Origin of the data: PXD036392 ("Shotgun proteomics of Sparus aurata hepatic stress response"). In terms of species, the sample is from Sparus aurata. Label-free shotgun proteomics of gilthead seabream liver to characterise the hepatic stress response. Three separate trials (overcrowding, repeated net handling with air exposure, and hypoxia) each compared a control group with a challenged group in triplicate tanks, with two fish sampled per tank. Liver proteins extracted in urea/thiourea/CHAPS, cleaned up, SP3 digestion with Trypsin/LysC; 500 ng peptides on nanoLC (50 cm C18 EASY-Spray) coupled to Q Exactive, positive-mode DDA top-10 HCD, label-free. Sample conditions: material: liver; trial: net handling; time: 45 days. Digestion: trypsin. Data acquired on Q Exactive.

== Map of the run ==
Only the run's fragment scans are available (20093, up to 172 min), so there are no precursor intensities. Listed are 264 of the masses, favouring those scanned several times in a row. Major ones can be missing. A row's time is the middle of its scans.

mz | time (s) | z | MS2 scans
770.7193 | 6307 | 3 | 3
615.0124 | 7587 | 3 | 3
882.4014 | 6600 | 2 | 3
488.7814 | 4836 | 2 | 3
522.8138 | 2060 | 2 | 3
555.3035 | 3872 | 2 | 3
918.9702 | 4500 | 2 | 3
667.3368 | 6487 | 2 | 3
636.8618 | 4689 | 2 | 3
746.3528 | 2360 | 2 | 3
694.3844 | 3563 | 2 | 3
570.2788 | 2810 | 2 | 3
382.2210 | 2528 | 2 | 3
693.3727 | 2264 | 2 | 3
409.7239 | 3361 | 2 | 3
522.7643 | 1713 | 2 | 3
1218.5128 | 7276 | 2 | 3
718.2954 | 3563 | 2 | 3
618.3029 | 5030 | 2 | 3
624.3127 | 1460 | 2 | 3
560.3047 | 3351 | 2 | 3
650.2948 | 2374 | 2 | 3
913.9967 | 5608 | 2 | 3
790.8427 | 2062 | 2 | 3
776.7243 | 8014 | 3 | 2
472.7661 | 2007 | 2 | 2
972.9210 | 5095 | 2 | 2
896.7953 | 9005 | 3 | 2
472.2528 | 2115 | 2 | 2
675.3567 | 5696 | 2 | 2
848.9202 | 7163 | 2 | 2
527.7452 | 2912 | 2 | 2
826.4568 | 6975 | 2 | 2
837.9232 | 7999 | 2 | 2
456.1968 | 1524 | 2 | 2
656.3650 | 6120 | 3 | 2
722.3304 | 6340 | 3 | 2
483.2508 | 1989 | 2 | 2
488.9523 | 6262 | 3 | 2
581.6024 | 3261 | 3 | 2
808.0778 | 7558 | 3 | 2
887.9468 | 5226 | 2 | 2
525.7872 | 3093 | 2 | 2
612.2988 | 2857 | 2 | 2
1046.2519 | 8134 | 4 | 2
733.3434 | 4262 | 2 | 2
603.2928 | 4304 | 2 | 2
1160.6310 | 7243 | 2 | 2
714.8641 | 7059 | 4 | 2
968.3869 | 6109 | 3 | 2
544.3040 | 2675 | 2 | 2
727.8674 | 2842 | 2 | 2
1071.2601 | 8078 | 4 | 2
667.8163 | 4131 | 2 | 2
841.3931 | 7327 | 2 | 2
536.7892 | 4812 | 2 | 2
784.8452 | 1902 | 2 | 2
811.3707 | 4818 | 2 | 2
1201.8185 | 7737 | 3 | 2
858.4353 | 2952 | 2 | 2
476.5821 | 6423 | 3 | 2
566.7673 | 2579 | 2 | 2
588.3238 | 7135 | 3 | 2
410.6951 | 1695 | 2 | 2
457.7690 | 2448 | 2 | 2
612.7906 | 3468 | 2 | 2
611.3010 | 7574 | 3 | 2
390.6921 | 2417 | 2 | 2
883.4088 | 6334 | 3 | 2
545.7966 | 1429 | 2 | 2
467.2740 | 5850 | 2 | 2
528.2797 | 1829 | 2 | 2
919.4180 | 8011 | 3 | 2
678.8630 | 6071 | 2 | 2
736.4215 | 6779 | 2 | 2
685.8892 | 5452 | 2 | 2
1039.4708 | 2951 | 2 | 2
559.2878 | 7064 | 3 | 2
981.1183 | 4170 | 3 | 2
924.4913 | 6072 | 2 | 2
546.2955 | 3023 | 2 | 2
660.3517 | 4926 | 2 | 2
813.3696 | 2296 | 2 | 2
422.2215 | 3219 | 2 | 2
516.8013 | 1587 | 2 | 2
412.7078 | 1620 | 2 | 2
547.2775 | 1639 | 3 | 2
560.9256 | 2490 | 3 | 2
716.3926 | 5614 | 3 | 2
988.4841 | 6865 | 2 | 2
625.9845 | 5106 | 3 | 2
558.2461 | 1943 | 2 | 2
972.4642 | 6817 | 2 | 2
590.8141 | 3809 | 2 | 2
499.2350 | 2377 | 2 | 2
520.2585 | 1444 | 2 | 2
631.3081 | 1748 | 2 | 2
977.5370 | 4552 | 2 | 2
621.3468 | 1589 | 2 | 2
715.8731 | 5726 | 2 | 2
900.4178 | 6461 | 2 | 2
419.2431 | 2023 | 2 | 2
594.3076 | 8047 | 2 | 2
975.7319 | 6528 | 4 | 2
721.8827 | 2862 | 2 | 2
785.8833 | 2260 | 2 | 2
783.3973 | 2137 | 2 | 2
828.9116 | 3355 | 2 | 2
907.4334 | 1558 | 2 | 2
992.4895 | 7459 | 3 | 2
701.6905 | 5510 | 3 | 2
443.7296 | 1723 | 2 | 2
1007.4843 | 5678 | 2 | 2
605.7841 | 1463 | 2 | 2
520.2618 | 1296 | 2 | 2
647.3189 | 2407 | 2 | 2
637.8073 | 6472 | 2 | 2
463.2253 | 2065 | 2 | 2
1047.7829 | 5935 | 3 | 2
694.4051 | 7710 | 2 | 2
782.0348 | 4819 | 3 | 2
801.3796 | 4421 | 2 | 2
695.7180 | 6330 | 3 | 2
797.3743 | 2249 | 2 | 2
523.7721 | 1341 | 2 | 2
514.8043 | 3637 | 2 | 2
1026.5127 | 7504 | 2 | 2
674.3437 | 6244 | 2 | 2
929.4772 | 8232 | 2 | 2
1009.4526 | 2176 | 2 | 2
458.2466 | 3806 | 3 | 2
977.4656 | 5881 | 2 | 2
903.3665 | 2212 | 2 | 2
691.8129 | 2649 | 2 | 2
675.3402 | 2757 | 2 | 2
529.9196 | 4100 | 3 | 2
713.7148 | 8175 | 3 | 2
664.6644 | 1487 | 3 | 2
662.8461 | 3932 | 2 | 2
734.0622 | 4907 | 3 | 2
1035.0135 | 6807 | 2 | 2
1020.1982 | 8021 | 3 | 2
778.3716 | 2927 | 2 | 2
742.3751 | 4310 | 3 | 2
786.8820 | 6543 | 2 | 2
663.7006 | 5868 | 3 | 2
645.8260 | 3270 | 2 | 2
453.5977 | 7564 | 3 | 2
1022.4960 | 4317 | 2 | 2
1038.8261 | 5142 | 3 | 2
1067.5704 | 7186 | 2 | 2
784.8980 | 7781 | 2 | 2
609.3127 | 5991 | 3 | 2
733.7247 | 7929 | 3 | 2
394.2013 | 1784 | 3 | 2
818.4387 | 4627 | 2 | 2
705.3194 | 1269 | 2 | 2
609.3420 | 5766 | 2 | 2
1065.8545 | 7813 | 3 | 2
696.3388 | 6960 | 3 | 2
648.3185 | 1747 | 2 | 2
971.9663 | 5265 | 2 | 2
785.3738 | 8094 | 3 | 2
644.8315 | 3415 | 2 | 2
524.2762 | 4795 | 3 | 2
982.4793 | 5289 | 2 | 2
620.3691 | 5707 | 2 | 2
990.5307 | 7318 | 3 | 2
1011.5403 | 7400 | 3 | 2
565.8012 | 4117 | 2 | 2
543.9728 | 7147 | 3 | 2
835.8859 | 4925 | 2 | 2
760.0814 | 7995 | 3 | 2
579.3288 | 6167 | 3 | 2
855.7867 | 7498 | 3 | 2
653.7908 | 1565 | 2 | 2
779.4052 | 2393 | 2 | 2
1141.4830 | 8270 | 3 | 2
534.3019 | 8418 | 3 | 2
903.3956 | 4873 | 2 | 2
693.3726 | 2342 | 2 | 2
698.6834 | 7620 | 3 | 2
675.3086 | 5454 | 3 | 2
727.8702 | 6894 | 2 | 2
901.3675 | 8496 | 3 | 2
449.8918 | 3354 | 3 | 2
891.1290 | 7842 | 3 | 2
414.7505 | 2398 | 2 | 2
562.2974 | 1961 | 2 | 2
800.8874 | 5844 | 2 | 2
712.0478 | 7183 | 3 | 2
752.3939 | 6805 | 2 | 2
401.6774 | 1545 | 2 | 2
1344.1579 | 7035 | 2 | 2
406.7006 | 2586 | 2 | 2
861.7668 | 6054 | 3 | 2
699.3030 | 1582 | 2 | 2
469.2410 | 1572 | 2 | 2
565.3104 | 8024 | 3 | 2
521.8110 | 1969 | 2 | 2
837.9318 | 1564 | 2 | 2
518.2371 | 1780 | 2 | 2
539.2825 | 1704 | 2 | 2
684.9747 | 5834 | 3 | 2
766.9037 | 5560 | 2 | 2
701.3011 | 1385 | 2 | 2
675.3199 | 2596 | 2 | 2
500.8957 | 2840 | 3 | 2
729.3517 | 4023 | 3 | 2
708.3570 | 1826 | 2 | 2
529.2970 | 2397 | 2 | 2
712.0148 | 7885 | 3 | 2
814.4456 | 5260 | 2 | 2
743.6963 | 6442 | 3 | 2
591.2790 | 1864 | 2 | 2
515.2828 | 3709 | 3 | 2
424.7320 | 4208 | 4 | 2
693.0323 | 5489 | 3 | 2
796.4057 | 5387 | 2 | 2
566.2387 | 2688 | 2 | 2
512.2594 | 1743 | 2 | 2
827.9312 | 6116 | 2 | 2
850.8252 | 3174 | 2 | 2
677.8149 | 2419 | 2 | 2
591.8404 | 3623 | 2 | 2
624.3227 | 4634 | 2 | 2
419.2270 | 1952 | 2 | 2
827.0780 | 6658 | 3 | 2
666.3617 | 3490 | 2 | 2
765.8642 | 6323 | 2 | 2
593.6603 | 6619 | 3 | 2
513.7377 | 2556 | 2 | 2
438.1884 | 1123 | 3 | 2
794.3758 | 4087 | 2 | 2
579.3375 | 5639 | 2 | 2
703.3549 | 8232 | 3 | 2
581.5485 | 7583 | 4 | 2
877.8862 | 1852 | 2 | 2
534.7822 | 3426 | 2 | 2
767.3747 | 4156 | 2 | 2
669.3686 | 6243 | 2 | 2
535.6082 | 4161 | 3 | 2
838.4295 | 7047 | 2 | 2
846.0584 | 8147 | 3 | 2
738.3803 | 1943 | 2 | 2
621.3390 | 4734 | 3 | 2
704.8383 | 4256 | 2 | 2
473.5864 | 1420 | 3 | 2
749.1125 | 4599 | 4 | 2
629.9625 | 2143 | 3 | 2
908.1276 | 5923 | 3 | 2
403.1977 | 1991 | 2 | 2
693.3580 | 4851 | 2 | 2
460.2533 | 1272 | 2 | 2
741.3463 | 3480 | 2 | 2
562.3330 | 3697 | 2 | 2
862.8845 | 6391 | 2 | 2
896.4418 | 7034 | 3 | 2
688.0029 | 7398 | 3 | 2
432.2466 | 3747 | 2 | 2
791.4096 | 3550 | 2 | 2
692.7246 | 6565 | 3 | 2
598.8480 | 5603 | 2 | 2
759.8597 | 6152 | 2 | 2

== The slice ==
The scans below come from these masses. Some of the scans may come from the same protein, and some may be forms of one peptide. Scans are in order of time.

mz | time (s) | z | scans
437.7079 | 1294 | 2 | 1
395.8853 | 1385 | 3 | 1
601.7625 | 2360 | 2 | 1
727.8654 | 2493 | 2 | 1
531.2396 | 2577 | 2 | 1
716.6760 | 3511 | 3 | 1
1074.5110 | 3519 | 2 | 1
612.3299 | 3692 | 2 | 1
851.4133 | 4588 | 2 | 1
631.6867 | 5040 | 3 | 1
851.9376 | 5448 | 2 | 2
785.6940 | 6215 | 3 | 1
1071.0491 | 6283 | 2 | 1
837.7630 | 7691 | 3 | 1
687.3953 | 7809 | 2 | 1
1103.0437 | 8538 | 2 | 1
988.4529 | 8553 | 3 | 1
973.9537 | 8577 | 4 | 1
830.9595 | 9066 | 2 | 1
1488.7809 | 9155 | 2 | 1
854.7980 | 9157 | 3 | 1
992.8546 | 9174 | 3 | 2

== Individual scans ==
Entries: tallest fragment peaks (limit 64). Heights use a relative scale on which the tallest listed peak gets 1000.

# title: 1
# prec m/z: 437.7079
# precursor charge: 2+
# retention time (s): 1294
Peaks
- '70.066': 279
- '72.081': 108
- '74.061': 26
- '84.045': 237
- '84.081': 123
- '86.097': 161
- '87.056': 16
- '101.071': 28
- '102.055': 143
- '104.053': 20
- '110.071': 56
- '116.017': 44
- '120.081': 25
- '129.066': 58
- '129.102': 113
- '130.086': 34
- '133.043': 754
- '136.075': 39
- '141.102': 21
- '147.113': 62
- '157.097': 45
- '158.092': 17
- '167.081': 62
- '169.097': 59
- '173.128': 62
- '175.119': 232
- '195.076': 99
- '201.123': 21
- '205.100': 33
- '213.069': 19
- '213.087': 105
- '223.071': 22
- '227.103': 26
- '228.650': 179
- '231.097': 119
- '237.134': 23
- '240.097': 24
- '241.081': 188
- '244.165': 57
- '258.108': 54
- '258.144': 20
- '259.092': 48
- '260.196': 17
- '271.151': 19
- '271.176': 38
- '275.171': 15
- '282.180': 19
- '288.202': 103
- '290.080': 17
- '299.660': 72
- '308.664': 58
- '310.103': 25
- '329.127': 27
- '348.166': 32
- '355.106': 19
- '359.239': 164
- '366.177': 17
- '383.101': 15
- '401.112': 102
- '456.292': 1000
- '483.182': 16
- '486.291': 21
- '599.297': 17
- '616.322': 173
Rank 1: EEC(cam)PAIR
Confidence: high
Source protein: Protein disulfide-isomerase (P4HB, A0A671TLY7)
Marked peaks: {"y4": 456.292, "imm(C(cam))": 133.043, "imm(P)": 70.066, "imm(E-H2O)": 84.045, "y1": 175.119, "b2-H2O": 241.081, "y4^2+": 228.650, "y5": 616.322, "y3": 359.239, "imm(L/I)": 86.097, "a1": 102.055, "a2": 231.097, "y2": 288.202, "b3-H2O": 401.112, "PA internal": 169.097, "y5^2+": 308.664, "b2": 259.092, "y2-NH3": 271.176, "C(cam)PA internal": 329.127, "PA-CO internal": 141.102, "PAI internal": 282.180, "y5-NH3": 599.297, "y1-NH3": 158.092, "EC(cam) internal": 290.080}

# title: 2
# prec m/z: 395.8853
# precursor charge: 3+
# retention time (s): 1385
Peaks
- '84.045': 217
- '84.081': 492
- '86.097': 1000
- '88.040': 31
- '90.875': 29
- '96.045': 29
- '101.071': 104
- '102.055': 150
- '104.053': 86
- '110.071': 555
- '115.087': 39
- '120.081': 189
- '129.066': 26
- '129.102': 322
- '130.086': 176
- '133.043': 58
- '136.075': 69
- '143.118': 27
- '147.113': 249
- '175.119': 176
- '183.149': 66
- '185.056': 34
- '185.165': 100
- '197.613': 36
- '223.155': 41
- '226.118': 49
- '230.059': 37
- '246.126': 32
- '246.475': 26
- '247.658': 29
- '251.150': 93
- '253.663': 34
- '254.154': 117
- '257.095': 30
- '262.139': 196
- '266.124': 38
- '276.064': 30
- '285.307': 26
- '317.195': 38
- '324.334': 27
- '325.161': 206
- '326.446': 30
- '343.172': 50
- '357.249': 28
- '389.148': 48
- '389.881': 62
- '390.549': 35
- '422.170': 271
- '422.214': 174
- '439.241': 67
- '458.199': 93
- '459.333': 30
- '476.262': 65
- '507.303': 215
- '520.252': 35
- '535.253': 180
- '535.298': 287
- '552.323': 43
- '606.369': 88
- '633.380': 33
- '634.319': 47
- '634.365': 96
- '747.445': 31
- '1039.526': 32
Rank 1: QGRPIVIC(cam)DK
Confidence: high
Source protein: glutamine--fructose-6-phosphate transaminase (isomerizing) (GFPT1, A0A671UJ77)
Marked peaks: {"imm(L/I)": 86.097, "imm(K-NH3)": 84.081, "y1-H2O": 129.102, "b5-NH3": 535.298, "y3": 422.170, "y1": 147.113, "imm(Q-NH3)": 84.045, "b3-NH3": 325.161, "y2": 262.139, "y4": 535.253, "y1-NH3": 130.086, "b4-NH3": 422.214, "a1": 101.071, "b6-NH3": 634.365, "b4": 439.241, "prec-H2O^3+": 389.881, "imm(C(cam))": 133.043, "IC(cam)D internal": 389.148, "y5": 634.319, "b5": 552.323, "b6-H2O^2+": 317.195, "b6-H2O": 633.380, "b9": 1039.526, "imm(D)": 88.040, "b7-NH3": 747.445, "C(cam)D internal": 276.064}

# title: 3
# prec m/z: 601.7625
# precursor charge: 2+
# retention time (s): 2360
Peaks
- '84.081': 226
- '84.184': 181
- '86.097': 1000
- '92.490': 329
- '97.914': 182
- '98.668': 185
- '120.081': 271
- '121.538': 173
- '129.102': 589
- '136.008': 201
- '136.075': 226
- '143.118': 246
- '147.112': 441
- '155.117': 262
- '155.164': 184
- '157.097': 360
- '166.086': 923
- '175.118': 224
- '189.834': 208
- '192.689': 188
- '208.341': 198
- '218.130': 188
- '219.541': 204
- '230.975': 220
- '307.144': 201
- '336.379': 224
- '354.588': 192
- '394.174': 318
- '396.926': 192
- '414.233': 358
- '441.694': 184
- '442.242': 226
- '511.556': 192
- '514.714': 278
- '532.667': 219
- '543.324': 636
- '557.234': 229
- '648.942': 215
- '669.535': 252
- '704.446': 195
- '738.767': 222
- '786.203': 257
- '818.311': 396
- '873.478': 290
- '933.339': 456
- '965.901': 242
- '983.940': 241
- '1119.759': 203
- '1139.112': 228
Rank 1: VGLDTC(cam)YSC(cam)K
Confidence: high
Source protein: Lysosomal-associated membrane protein 2 (LAMP2, A0A671X3B7)
Marked peaks: {"imm(L/I)": 86.097, "a2": 129.102, "y7": 933.339, "y1": 147.112, "y6": 818.311, "b2": 157.097, "y3": 394.174, "y8-H2O^2+": 514.714, "y4": 557.234, "imm(Y)": 136.075, "imm(K-NH3)": 84.081, "y2": 307.144}

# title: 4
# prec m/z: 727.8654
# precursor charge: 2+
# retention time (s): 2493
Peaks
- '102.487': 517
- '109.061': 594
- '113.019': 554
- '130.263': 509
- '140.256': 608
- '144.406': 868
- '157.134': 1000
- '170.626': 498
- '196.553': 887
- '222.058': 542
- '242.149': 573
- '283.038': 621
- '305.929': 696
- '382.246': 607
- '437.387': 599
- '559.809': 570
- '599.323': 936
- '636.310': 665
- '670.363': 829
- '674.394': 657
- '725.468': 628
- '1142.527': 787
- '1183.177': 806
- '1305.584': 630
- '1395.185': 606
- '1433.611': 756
Rank 1: AIGADEDLAHSSIR
Confidence: fairly high
Source protein: Cysteine desulfurase (NFS1, A0A671Y3N0)
Marked peaks: {"a2": 157.134, "y5": 599.323, "y6": 670.363, "y10": 1142.527, "b3": 242.149}

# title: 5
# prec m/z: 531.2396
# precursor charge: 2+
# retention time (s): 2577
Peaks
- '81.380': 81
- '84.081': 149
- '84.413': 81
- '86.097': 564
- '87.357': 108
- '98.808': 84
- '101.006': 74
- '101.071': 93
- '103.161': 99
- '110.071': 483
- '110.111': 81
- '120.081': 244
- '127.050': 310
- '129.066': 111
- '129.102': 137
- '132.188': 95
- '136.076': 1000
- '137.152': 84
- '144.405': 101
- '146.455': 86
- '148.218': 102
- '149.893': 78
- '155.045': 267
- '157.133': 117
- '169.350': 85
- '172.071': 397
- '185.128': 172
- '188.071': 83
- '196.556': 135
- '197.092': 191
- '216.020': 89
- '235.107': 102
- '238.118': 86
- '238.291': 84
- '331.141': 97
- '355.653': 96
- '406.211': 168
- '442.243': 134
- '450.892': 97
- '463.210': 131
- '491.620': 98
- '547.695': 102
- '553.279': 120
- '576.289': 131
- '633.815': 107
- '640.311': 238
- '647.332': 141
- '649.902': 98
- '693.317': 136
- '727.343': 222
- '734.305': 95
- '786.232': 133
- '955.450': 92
Rank 1: GNYSSFMQK
Confidence: high
Source protein: glutamine--fructose-6-phosphate transaminase (isomerizing) (GFPT1, A0A671UJ77)
Marked peaks: {"imm(Y)": 136.076, "b2": 172.071, "b2-NH3": 155.045, "imm(F)": 120.081, "y5": 640.311, "y6": 727.343, "y3": 406.211, "imm(K-NH3)": 84.081, "y1-H2O": 129.102, "y4": 553.279, "imm(Q)": 101.071}

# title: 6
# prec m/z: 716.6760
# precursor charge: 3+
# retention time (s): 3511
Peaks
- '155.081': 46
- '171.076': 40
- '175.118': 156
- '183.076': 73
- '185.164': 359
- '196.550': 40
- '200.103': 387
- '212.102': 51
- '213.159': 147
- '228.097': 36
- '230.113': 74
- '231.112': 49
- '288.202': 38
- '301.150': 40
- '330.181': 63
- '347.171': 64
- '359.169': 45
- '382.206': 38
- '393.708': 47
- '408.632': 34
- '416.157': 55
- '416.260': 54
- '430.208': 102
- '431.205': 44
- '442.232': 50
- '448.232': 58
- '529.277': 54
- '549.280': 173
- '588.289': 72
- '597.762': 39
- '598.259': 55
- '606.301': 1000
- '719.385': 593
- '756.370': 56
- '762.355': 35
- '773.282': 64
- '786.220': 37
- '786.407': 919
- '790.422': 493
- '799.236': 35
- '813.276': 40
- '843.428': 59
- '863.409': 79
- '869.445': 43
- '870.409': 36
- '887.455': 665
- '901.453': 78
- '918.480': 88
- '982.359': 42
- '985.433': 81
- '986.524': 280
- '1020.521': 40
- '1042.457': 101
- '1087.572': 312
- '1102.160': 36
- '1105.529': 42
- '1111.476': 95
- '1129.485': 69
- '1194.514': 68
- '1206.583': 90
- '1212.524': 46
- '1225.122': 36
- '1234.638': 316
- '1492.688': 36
Rank 1: LVYDHQNDGSTQALGTC(cam)LR
Confidence: high
Source protein: Lectin, mannose-binding, 1 (LMAN1, A0A671VHL7)
Marked peaks: {"y5": 606.301, "y6": 719.385, "y7": 790.422, "a2": 185.164, "y4": 549.280, "y1": 175.118, "b2": 213.159, "b9": 1042.457, "b10-H2O": 1111.476, "y8": 918.480, "b8": 985.433, "y8-NH3": 901.453, "TQ internal": 230.113, "y5-H2O": 588.289, "b10": 1129.485, "y3": 448.232, "b6": 756.370, "YDH internal": 416.157, "TQ-H2O internal": 212.102, "b11-H2O": 1212.524, "y3-NH3": 431.205, "TQA internal": 301.150, "y2": 288.202, "b7": 870.409}
Likely also present: AQFTVTPGSEQIR (2+), giving b2 200.103, b3 347.171, y3 416.260, y7 786.407, y8 887.455, y9 986.524, y10 1087.572, y11 1234.638

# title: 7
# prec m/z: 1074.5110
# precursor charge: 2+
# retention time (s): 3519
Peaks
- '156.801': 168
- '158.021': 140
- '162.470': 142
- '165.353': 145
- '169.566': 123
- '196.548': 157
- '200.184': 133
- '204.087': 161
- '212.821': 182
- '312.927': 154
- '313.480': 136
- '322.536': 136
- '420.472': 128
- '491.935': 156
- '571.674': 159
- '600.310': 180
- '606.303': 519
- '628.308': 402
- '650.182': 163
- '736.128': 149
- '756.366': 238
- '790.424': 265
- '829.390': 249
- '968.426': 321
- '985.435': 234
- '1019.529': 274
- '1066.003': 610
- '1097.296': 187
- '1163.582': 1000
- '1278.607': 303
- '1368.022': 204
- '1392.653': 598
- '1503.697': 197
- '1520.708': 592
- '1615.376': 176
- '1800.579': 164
The same neutral mass as scan 6, in a different charge state and at about the same time. Recurring here: scan 6's b6, b8, y5 and y7.
Rank 1: LVYDHQNDGSTQALGTC(cam)LR
Confidence: high
Source protein: Lectin, mannose-binding, 1 (LMAN1, A0A671VHL7)
Marked peaks: {"y11": 1163.582, "prec-NH3^2+": 1066.003, "y13": 1392.653, "y14": 1520.708, "y5": 606.303, "b5": 628.308, "y17^2+": 968.426, "y12": 1278.607, "y9": 1019.529, "y7": 790.424, "y15^2+": 829.390, "b6": 756.366, "b8": 985.435, "a5": 600.310}

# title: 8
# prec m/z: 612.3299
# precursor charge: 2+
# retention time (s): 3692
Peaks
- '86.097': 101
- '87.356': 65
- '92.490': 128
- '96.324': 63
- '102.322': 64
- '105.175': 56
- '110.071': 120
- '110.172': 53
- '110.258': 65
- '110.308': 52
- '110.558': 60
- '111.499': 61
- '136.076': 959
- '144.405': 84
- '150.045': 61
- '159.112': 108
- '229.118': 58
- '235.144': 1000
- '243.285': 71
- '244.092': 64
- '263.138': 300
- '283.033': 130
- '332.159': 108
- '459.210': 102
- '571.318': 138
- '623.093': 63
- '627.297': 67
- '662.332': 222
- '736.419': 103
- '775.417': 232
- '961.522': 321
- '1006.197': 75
Rank 1: YVSVITDEVAK
Confidence: fairly high
Source protein: Lectin, mannose-binding, 1 (LMAN1, A0A671VHL7)
Marked peaks: {"a2": 235.144, "imm(Y)": 136.076, "y9": 961.522, "b2": 263.138, "y7": 775.417, "y6": 662.332, "b3-H2O": 332.159, "ITDE internal": 459.210, "imm(L/I)": 86.097, "EV internal": 229.118}

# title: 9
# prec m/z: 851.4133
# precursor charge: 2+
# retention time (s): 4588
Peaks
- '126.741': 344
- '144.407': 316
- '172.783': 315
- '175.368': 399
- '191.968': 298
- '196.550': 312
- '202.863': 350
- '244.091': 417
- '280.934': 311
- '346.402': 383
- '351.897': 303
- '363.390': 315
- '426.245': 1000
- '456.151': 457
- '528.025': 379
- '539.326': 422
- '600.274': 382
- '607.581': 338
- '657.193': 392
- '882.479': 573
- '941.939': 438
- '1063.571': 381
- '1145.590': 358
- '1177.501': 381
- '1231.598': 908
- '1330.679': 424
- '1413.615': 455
Rank 1: AGDQVSDFSQQLPGPR
Confidence: fairly high
Source protein: selenide, water dikinase (SEPHS2, A0A671TV49)
Marked peaks: {"y4": 426.245, "y11": 1231.598, "y8": 882.479, "b14-NH3": 1413.615, "y12": 1330.679, "y5": 539.326, "b3": 244.091}

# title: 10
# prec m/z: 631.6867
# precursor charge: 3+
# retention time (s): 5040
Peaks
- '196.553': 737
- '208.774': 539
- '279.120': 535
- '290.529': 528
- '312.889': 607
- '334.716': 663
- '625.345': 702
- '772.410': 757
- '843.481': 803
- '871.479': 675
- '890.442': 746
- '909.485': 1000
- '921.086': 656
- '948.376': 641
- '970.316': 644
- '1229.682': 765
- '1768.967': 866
Rank 1: RPLGGSGFVLGPISHSGVR
Confidence: low
Source protein: a variant or close relative of Uncharacterized protein (A0A671Y5V6), if the peptide is right
Marked peaks: {"y9": 909.485, "a9": 843.481, "b8": 772.410, "b7": 625.345, "b9": 871.479}

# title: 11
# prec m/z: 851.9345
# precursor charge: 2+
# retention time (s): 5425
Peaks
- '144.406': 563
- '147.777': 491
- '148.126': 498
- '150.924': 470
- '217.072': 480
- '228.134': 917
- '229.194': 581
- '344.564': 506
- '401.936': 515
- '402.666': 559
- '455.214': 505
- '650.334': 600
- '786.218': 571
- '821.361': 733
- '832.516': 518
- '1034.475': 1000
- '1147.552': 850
Rank 1: LNLNTLNVDSVSEER
Confidence: fairly high
Source protein: Leucine rich repeat containing 58 (LRRC58, A0A671W6A1)
Marked peaks: {"y9": 1034.475, "b2": 228.134, "y10": 1147.552, "y7": 821.361, "y7-NH3^2+": 402.666}

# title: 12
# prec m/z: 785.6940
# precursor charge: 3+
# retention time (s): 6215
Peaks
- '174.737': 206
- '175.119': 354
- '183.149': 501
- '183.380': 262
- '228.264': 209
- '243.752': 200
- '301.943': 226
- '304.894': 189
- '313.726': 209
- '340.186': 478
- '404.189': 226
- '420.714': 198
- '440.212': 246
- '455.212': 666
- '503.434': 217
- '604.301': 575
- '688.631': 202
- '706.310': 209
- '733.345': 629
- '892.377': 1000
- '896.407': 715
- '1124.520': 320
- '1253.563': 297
Rank 1: EHPDVQGEPIEDLYETVNDR
Confidence: fairly high
Source protein: Lectin, mannose-binding, 1 (LMAN1, A0A671VHL7)
Marked peaks: {"b8": 892.377, "y7": 896.407, "PIED internal": 455.212, "y6": 733.345, "y5": 604.301, "EPI internal": 340.186, "y1": 175.119, "y9": 1124.520, "y10": 1253.563, "PDVQ internal": 440.212, "y3": 404.189, "b6": 706.310}

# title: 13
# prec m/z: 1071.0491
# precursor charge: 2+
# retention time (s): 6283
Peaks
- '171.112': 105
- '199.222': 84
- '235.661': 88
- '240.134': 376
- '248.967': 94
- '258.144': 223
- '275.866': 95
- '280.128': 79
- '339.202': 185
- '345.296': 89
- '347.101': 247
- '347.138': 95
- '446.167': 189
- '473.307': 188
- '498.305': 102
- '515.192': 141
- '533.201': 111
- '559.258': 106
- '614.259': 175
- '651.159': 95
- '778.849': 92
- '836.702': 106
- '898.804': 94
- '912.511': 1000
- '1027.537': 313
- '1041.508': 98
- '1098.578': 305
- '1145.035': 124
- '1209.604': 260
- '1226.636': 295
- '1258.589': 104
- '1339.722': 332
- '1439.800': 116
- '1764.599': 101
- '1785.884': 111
Rank 1: AVSVC(cam)GEVLQADPENVNVLK
Confidence: fairly high
Source protein: DnaJ homolog subfamily C member 3 (dnajc3a, A0A671UUX2)
Marked peaks: {"y8": 912.511, "b3-H2O": 240.134, "y12": 1339.722, "y9": 1027.537, "y10": 1098.578, "y11": 1226.636, "y11-NH3": 1209.604, "C(cam)GE internal": 347.101, "b3": 258.144, "VC(cam)GE internal": 446.167, "y4": 473.307, "b4-H2O": 339.202, "b2": 171.112, "SVC(cam) internal": 347.138}

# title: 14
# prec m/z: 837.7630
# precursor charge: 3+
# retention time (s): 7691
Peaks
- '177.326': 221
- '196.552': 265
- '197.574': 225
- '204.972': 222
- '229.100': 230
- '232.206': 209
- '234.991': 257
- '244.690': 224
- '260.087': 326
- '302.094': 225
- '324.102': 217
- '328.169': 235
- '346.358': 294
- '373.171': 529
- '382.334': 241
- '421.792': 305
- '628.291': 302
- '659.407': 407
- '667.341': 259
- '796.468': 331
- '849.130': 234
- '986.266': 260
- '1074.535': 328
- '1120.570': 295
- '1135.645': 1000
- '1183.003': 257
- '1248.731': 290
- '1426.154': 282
Rank 1: ISGDINQGDFSELPELHALSAGLK
Confidence: low
Source protein: Acyl-coenzyme A oxidase (ACOX1, A0A671YI28), if the peptide is right
Marked peaks: {"y11": 1135.645, "b4": 373.171, "y7": 659.407, "y8": 796.468, "SGD internal": 260.087, "y12": 1248.731}

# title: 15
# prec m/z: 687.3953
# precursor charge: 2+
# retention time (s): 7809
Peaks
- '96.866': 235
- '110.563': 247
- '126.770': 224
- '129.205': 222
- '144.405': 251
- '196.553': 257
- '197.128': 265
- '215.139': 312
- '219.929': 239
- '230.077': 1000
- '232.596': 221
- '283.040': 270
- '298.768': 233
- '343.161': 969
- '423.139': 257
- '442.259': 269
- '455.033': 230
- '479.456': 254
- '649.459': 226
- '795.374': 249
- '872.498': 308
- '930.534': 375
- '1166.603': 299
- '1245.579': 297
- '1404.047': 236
Rank 1: unassigned

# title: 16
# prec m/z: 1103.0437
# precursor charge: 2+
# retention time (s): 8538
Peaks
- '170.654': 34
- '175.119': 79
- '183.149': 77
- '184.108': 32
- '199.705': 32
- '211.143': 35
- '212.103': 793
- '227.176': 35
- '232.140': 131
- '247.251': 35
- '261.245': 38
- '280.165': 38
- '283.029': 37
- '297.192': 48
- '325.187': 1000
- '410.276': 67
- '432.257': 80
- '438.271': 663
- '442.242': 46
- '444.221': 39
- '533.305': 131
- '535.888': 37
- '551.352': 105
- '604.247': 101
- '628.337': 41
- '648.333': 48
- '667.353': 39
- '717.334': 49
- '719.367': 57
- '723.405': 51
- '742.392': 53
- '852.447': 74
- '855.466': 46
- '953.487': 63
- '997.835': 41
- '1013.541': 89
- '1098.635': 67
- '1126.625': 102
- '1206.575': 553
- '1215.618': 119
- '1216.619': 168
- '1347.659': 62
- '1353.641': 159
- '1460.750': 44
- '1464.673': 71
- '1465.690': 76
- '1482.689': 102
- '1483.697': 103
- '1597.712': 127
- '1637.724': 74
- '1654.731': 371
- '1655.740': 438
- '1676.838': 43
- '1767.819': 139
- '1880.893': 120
Rank 1: none found

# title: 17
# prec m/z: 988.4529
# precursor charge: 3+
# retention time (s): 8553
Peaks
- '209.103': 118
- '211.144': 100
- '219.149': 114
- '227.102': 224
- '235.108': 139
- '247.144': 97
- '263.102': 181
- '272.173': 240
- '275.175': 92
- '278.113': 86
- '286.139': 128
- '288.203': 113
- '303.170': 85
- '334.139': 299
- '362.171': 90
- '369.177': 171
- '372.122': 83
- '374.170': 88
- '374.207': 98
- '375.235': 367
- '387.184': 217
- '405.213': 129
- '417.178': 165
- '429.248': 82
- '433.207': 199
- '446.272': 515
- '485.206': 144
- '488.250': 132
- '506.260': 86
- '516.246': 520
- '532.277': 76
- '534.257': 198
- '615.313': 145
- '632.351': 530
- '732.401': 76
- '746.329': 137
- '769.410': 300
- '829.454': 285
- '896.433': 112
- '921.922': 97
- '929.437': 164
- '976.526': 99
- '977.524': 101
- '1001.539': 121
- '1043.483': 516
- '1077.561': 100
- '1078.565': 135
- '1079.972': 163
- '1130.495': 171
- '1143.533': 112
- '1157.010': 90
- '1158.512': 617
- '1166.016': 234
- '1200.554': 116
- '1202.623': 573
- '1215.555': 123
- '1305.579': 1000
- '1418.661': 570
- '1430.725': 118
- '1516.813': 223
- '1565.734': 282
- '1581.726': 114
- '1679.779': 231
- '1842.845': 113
Rank 1: TVADFVATGGSDYNFLFDNC(cam)HWASIR
Confidence: high
Source protein: Uncharacterized protein (A0A671Y5V6)
Marked peaks: {"y10": 1305.579, "y9": 1158.512, "y11": 1418.661, "y5": 632.351, "b5-H2O": 516.246, "y8": 1043.483, "y4": 446.272, "y3": 375.235, "y6": 769.410, "ADF internal": 334.139, "y12": 1565.734, "y20^2+": 1166.016, "y13": 1679.779, "b4": 387.184, "VADF internal": 433.207, "b5": 534.257, "DF internal": 263.102, "y19^2+": 1130.495, "b4-H2O": 369.177, "y7": 929.437, "y18^2+": 1079.972, "b6-H2O": 615.313, "DF-CO internal": 235.108, "VAD internal": 286.139, "y21^2+": 1215.555, "FV-CO internal": 219.149, "y2": 288.203, "y14": 1842.845, "FV internal": 247.144, "y14^2+": 921.922, "y20-H2O^2+": 1157.010, "DFV internal": 362.171, "YN internal": 278.113, "a5": 506.260, "y4-NH3": 429.248}
Likely also present: AHYM(ox)VQPLAYHTPDC(cam)NC(cam)QGFIDLPEFPFALEPR (4+), giving b2 209.103, y2 272.173, y6 732.401, b6 746.329, y7 829.454, y8 976.526, y10 1202.623, y12 1430.725

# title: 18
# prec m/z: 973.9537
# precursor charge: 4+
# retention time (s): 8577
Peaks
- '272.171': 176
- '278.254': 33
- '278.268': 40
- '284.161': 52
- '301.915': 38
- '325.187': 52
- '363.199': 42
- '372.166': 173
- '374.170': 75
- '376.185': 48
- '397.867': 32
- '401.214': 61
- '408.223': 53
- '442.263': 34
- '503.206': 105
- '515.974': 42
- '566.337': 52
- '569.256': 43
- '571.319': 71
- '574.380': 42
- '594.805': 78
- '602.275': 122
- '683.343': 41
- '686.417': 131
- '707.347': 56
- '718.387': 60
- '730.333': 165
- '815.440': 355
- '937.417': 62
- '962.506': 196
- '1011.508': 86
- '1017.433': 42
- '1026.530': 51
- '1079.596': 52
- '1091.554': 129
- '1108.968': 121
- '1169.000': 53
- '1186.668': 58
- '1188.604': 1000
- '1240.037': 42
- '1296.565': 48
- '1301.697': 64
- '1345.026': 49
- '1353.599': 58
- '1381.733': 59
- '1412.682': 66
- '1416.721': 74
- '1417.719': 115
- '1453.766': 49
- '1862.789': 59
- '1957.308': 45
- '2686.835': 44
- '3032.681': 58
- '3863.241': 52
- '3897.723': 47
Rank 1: AHYMVQPLAYHTPDC(cam)SC(cam)QGFIDLPEFPFGLEPR
Confidence: high
Source protein: Betaine homocysteine methyltransferase 6 (BHMT6, A0A0A6YZ07)
Marked peaks: {"y10": 1188.604, "y7": 815.440, "y8": 962.506, "y2": 272.171, "b3": 372.166, "b6": 730.333, "y9": 1091.554, "b5": 602.275, "b19^2+": 1108.968, "y12 isotope": 1417.719, "b4": 503.206, "b9": 1011.508, "y10^2+": 594.805, "PEF internal": 374.170, "y12": 1416.721, "y5": 571.319, "b12": 1412.682, "y11": 1301.697, "y3": 401.214, "y6": 718.387, "y7^2+": 408.223, "VQP internal": 325.187, "FID internal": 376.185, "b22^2+": 1296.565}

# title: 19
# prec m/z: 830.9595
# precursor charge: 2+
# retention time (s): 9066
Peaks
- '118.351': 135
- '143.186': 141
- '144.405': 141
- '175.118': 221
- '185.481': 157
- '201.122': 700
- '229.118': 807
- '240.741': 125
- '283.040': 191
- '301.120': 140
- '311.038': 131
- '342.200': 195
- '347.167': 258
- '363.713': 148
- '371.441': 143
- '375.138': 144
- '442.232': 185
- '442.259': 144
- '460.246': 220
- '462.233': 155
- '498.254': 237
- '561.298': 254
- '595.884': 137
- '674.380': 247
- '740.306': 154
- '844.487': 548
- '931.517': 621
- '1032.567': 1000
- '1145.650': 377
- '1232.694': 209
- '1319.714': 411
Rank 1: DLISSLTSGLLTIGDR
Confidence: high
Source protein: ATP-citrate synthase (ACLY, A0A671XM43)
Marked peaks: {"y10": 1032.567, "b2": 229.118, "a2": 201.122, "y9": 931.517, "y8": 844.487, "y13": 1319.714, "y11": 1145.650, "y3": 347.167, "y5": 561.298, "y6": 674.380, "b5-H2O": 498.254, "y1": 175.118, "y4": 460.246, "b3": 342.200}

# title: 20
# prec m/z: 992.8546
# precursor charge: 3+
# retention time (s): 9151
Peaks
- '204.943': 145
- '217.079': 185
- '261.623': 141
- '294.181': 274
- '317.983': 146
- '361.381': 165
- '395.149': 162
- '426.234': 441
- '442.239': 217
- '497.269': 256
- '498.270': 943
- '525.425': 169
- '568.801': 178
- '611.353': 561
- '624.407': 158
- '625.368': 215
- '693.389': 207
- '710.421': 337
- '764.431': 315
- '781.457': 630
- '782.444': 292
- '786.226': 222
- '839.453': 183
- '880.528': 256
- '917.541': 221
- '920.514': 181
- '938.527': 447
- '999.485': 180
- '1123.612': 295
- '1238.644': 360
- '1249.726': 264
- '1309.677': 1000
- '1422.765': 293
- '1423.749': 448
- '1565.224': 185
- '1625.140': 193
Rank 1: TGPAVATLAGVSEAESLIADNEVAVIGFFK
Confidence: high
Source protein: Protein disulfide-isomerase (P4HB, A0A671TLY7)
Marked peaks: {"y12": 1309.677, "y4": 498.270, "y7": 781.457, "y5": 611.353, "b11": 938.527, "b5": 426.234, "y11": 1238.644, "y6": 710.421, "b9-H2O": 764.431, "y10": 1123.612, "y13": 1422.765, "b9": 782.444, "y2": 294.181, "y8": 880.528, "b6": 497.269, "b8-H2O": 693.389, "SE internal": 217.079, "b10": 839.453, "b11-H2O": 920.514}

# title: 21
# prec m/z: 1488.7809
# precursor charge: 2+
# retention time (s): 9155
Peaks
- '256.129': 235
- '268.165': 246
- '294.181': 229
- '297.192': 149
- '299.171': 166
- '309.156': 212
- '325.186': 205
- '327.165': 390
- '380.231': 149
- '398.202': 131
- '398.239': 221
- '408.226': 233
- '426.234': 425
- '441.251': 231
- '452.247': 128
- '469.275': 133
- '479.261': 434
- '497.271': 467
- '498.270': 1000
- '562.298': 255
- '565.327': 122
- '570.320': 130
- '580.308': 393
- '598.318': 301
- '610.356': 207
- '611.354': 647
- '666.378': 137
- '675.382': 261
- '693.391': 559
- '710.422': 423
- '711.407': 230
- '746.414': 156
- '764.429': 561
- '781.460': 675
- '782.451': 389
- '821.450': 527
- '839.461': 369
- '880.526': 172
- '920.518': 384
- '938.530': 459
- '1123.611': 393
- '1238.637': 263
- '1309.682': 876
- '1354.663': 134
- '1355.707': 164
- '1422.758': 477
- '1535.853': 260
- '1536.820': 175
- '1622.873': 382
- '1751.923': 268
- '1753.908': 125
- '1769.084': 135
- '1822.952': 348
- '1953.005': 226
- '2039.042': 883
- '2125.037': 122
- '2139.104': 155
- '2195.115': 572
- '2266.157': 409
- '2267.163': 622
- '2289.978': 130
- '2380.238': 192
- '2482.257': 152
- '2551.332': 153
The same neutral mass as scan 20, at another charge and at about the same time. The peaks in common include that scan's y5, y6, y7, y8, y10, y11, y12 and y13.
Rank 1: TGPAVATLAGVSEAESLIADNEVAVIGFFK
Confidence: high
Source protein: Protein disulfide-isomerase (P4HB, A0A671TLY7)
Marked peaks: {"y4": 498.270, "y19": 2039.042, "y12": 1309.682, "y7": 781.460, "y5": 611.354, "y22 isotope": 2267.163, "y21": 2195.115, "b9-H2O": 764.429, "b8-H2O": 693.391, "b10-H2O": 821.450, "y13": 1422.758, "b6": 497.271, "b11": 938.530, "b6-H2O": 479.261, "b5": 426.234, "y6": 710.422, "y22": 2266.157, "y10": 1123.611, "b7-H2O": 580.308, "b4": 327.165, "b11-H2O": 920.518, "y15": 1622.873, "b10": 839.461, "y17": 1822.952, "b7": 598.318, "y16": 1751.923, "y11": 1238.637, "y14": 1535.853, "PAV internal": 268.165, "b3": 256.129, "b5-H2O": 408.226, "y3": 441.251, "b8": 711.407, "y2": 294.181, "a5": 398.239, "b4-H2O": 309.156, "GPAV internal": 325.186, "y8": 880.526, "a4": 299.171, "y25": 2551.332, "a6": 469.275, "a7": 570.320}

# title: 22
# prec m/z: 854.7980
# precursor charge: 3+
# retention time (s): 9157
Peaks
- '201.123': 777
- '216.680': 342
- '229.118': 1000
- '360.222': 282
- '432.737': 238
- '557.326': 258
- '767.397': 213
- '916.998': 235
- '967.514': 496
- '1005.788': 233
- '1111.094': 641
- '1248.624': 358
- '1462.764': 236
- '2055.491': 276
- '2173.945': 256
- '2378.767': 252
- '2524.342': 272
Against scan 19, the neutral mass is about 901.47 Da heavier. The peaks in common include that scan's b2. Shifted by that mass: scan 19's y3 to 1248.624 (y13 here), y5 to 1462.764 (y15 here).
Rank 1: DLISSLTSGLLTIGDRFGGALDAAAK
Confidence: fairly high
Source protein: ATP-citrate synthase (ACLY, A0A671XM43)
Marked peaks: {"b2": 229.118, "a2": 201.123, "y23^2+": 1111.094, "y20^2+": 967.514, "y13": 1248.624, "y4": 360.222, "y15": 1462.764, "y19^2+": 916.998}

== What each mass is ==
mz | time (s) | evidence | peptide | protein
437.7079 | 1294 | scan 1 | EEC(cam)PAIR | P4HB
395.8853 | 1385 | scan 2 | QGRPIVIC(cam)DK | GFPT1
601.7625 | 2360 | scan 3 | VGLDTC(cam)YSC(cam)K | LAMP2
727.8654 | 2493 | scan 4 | AIGADEDLAHSSIR | NFS1
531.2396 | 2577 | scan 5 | GNYSSFMQK | GFPT1
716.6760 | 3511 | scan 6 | LVYDHQNDGSTQALGTC(cam)LR | LMAN1
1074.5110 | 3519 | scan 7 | LVYDHQNDGSTQALGTC(cam)LR | LMAN1
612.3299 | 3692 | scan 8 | YVSVITDEVAK | LMAN1
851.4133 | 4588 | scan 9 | AGDQVSDFSQQLPGPR | SEPHS2
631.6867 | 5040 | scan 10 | RPLGGSGFVLGPISHSGVR (uncertain) | a variant or close relative of Uncharacterized protein (A0A671Y5V6), if the peptide is right
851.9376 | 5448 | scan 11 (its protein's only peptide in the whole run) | LNLNTLNVDSVSEER | LRRC58 (rests on one peptide)
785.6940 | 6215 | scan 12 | EHPDVQGEPIEDLYETVNDR | LMAN1
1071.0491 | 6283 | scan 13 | AVSVC(cam)GEVLQADPENVNVLK | dnajc3a
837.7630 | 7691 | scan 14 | ISGDINQGDFSELPELHALSAGLK (uncertain) | ACOX1, if the peptide is right
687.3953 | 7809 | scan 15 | unlabelled | -
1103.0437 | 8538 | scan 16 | unlabelled | -
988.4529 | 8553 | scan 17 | TVADFVATGGSDYNFLFDNC(cam)HWASIR | Uncharacterized protein (A0A671Y5V6)
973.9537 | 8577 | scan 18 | AHYMVQPLAYHTPDC(cam)SC(cam)QGFIDLPEFPFGLEPR | BHMT6
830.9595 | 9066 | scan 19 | DLISSLTSGLLTIGDR | ACLY
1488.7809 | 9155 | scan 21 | TGPAVATLAGVSEAESLIADNEVAVIGFFK | P4HB
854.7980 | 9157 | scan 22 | DLISSLTSGLLTIGDRFGGALDAAAK | ACLY
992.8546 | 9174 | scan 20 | TGPAVATLAGVSEAESLIADNEVAVIGFFK | P4HB

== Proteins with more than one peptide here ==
- Scans 1, 20 and 21: 2 peptides of Protein disulfide-isomerase (P4HB, A0A671TLY7). These scans cover residues 131-160 and 308-314 of its 513 residues.
- Scans 2 and 5: 2 peptides of glutamine--fructose-6-phosphate transaminase (isomerizing) (GFPT1, A0A671UJ77). These scans cover residues 320-328 and 614-623 of its 682 residues.
- Scans 6, 7, 8 and 12: 3 peptides of Lectin, mannose-binding, 1 (LMAN1, A0A671VHL7). These scans cover residues 176-194, 312-331 and 364-374 of its 515 residues.
- Scans 19 and 22: 2 peptides of ATP-citrate synthase (ACLY, A0A671XM43). These scans cover residues 921-946 of its 1103 residues.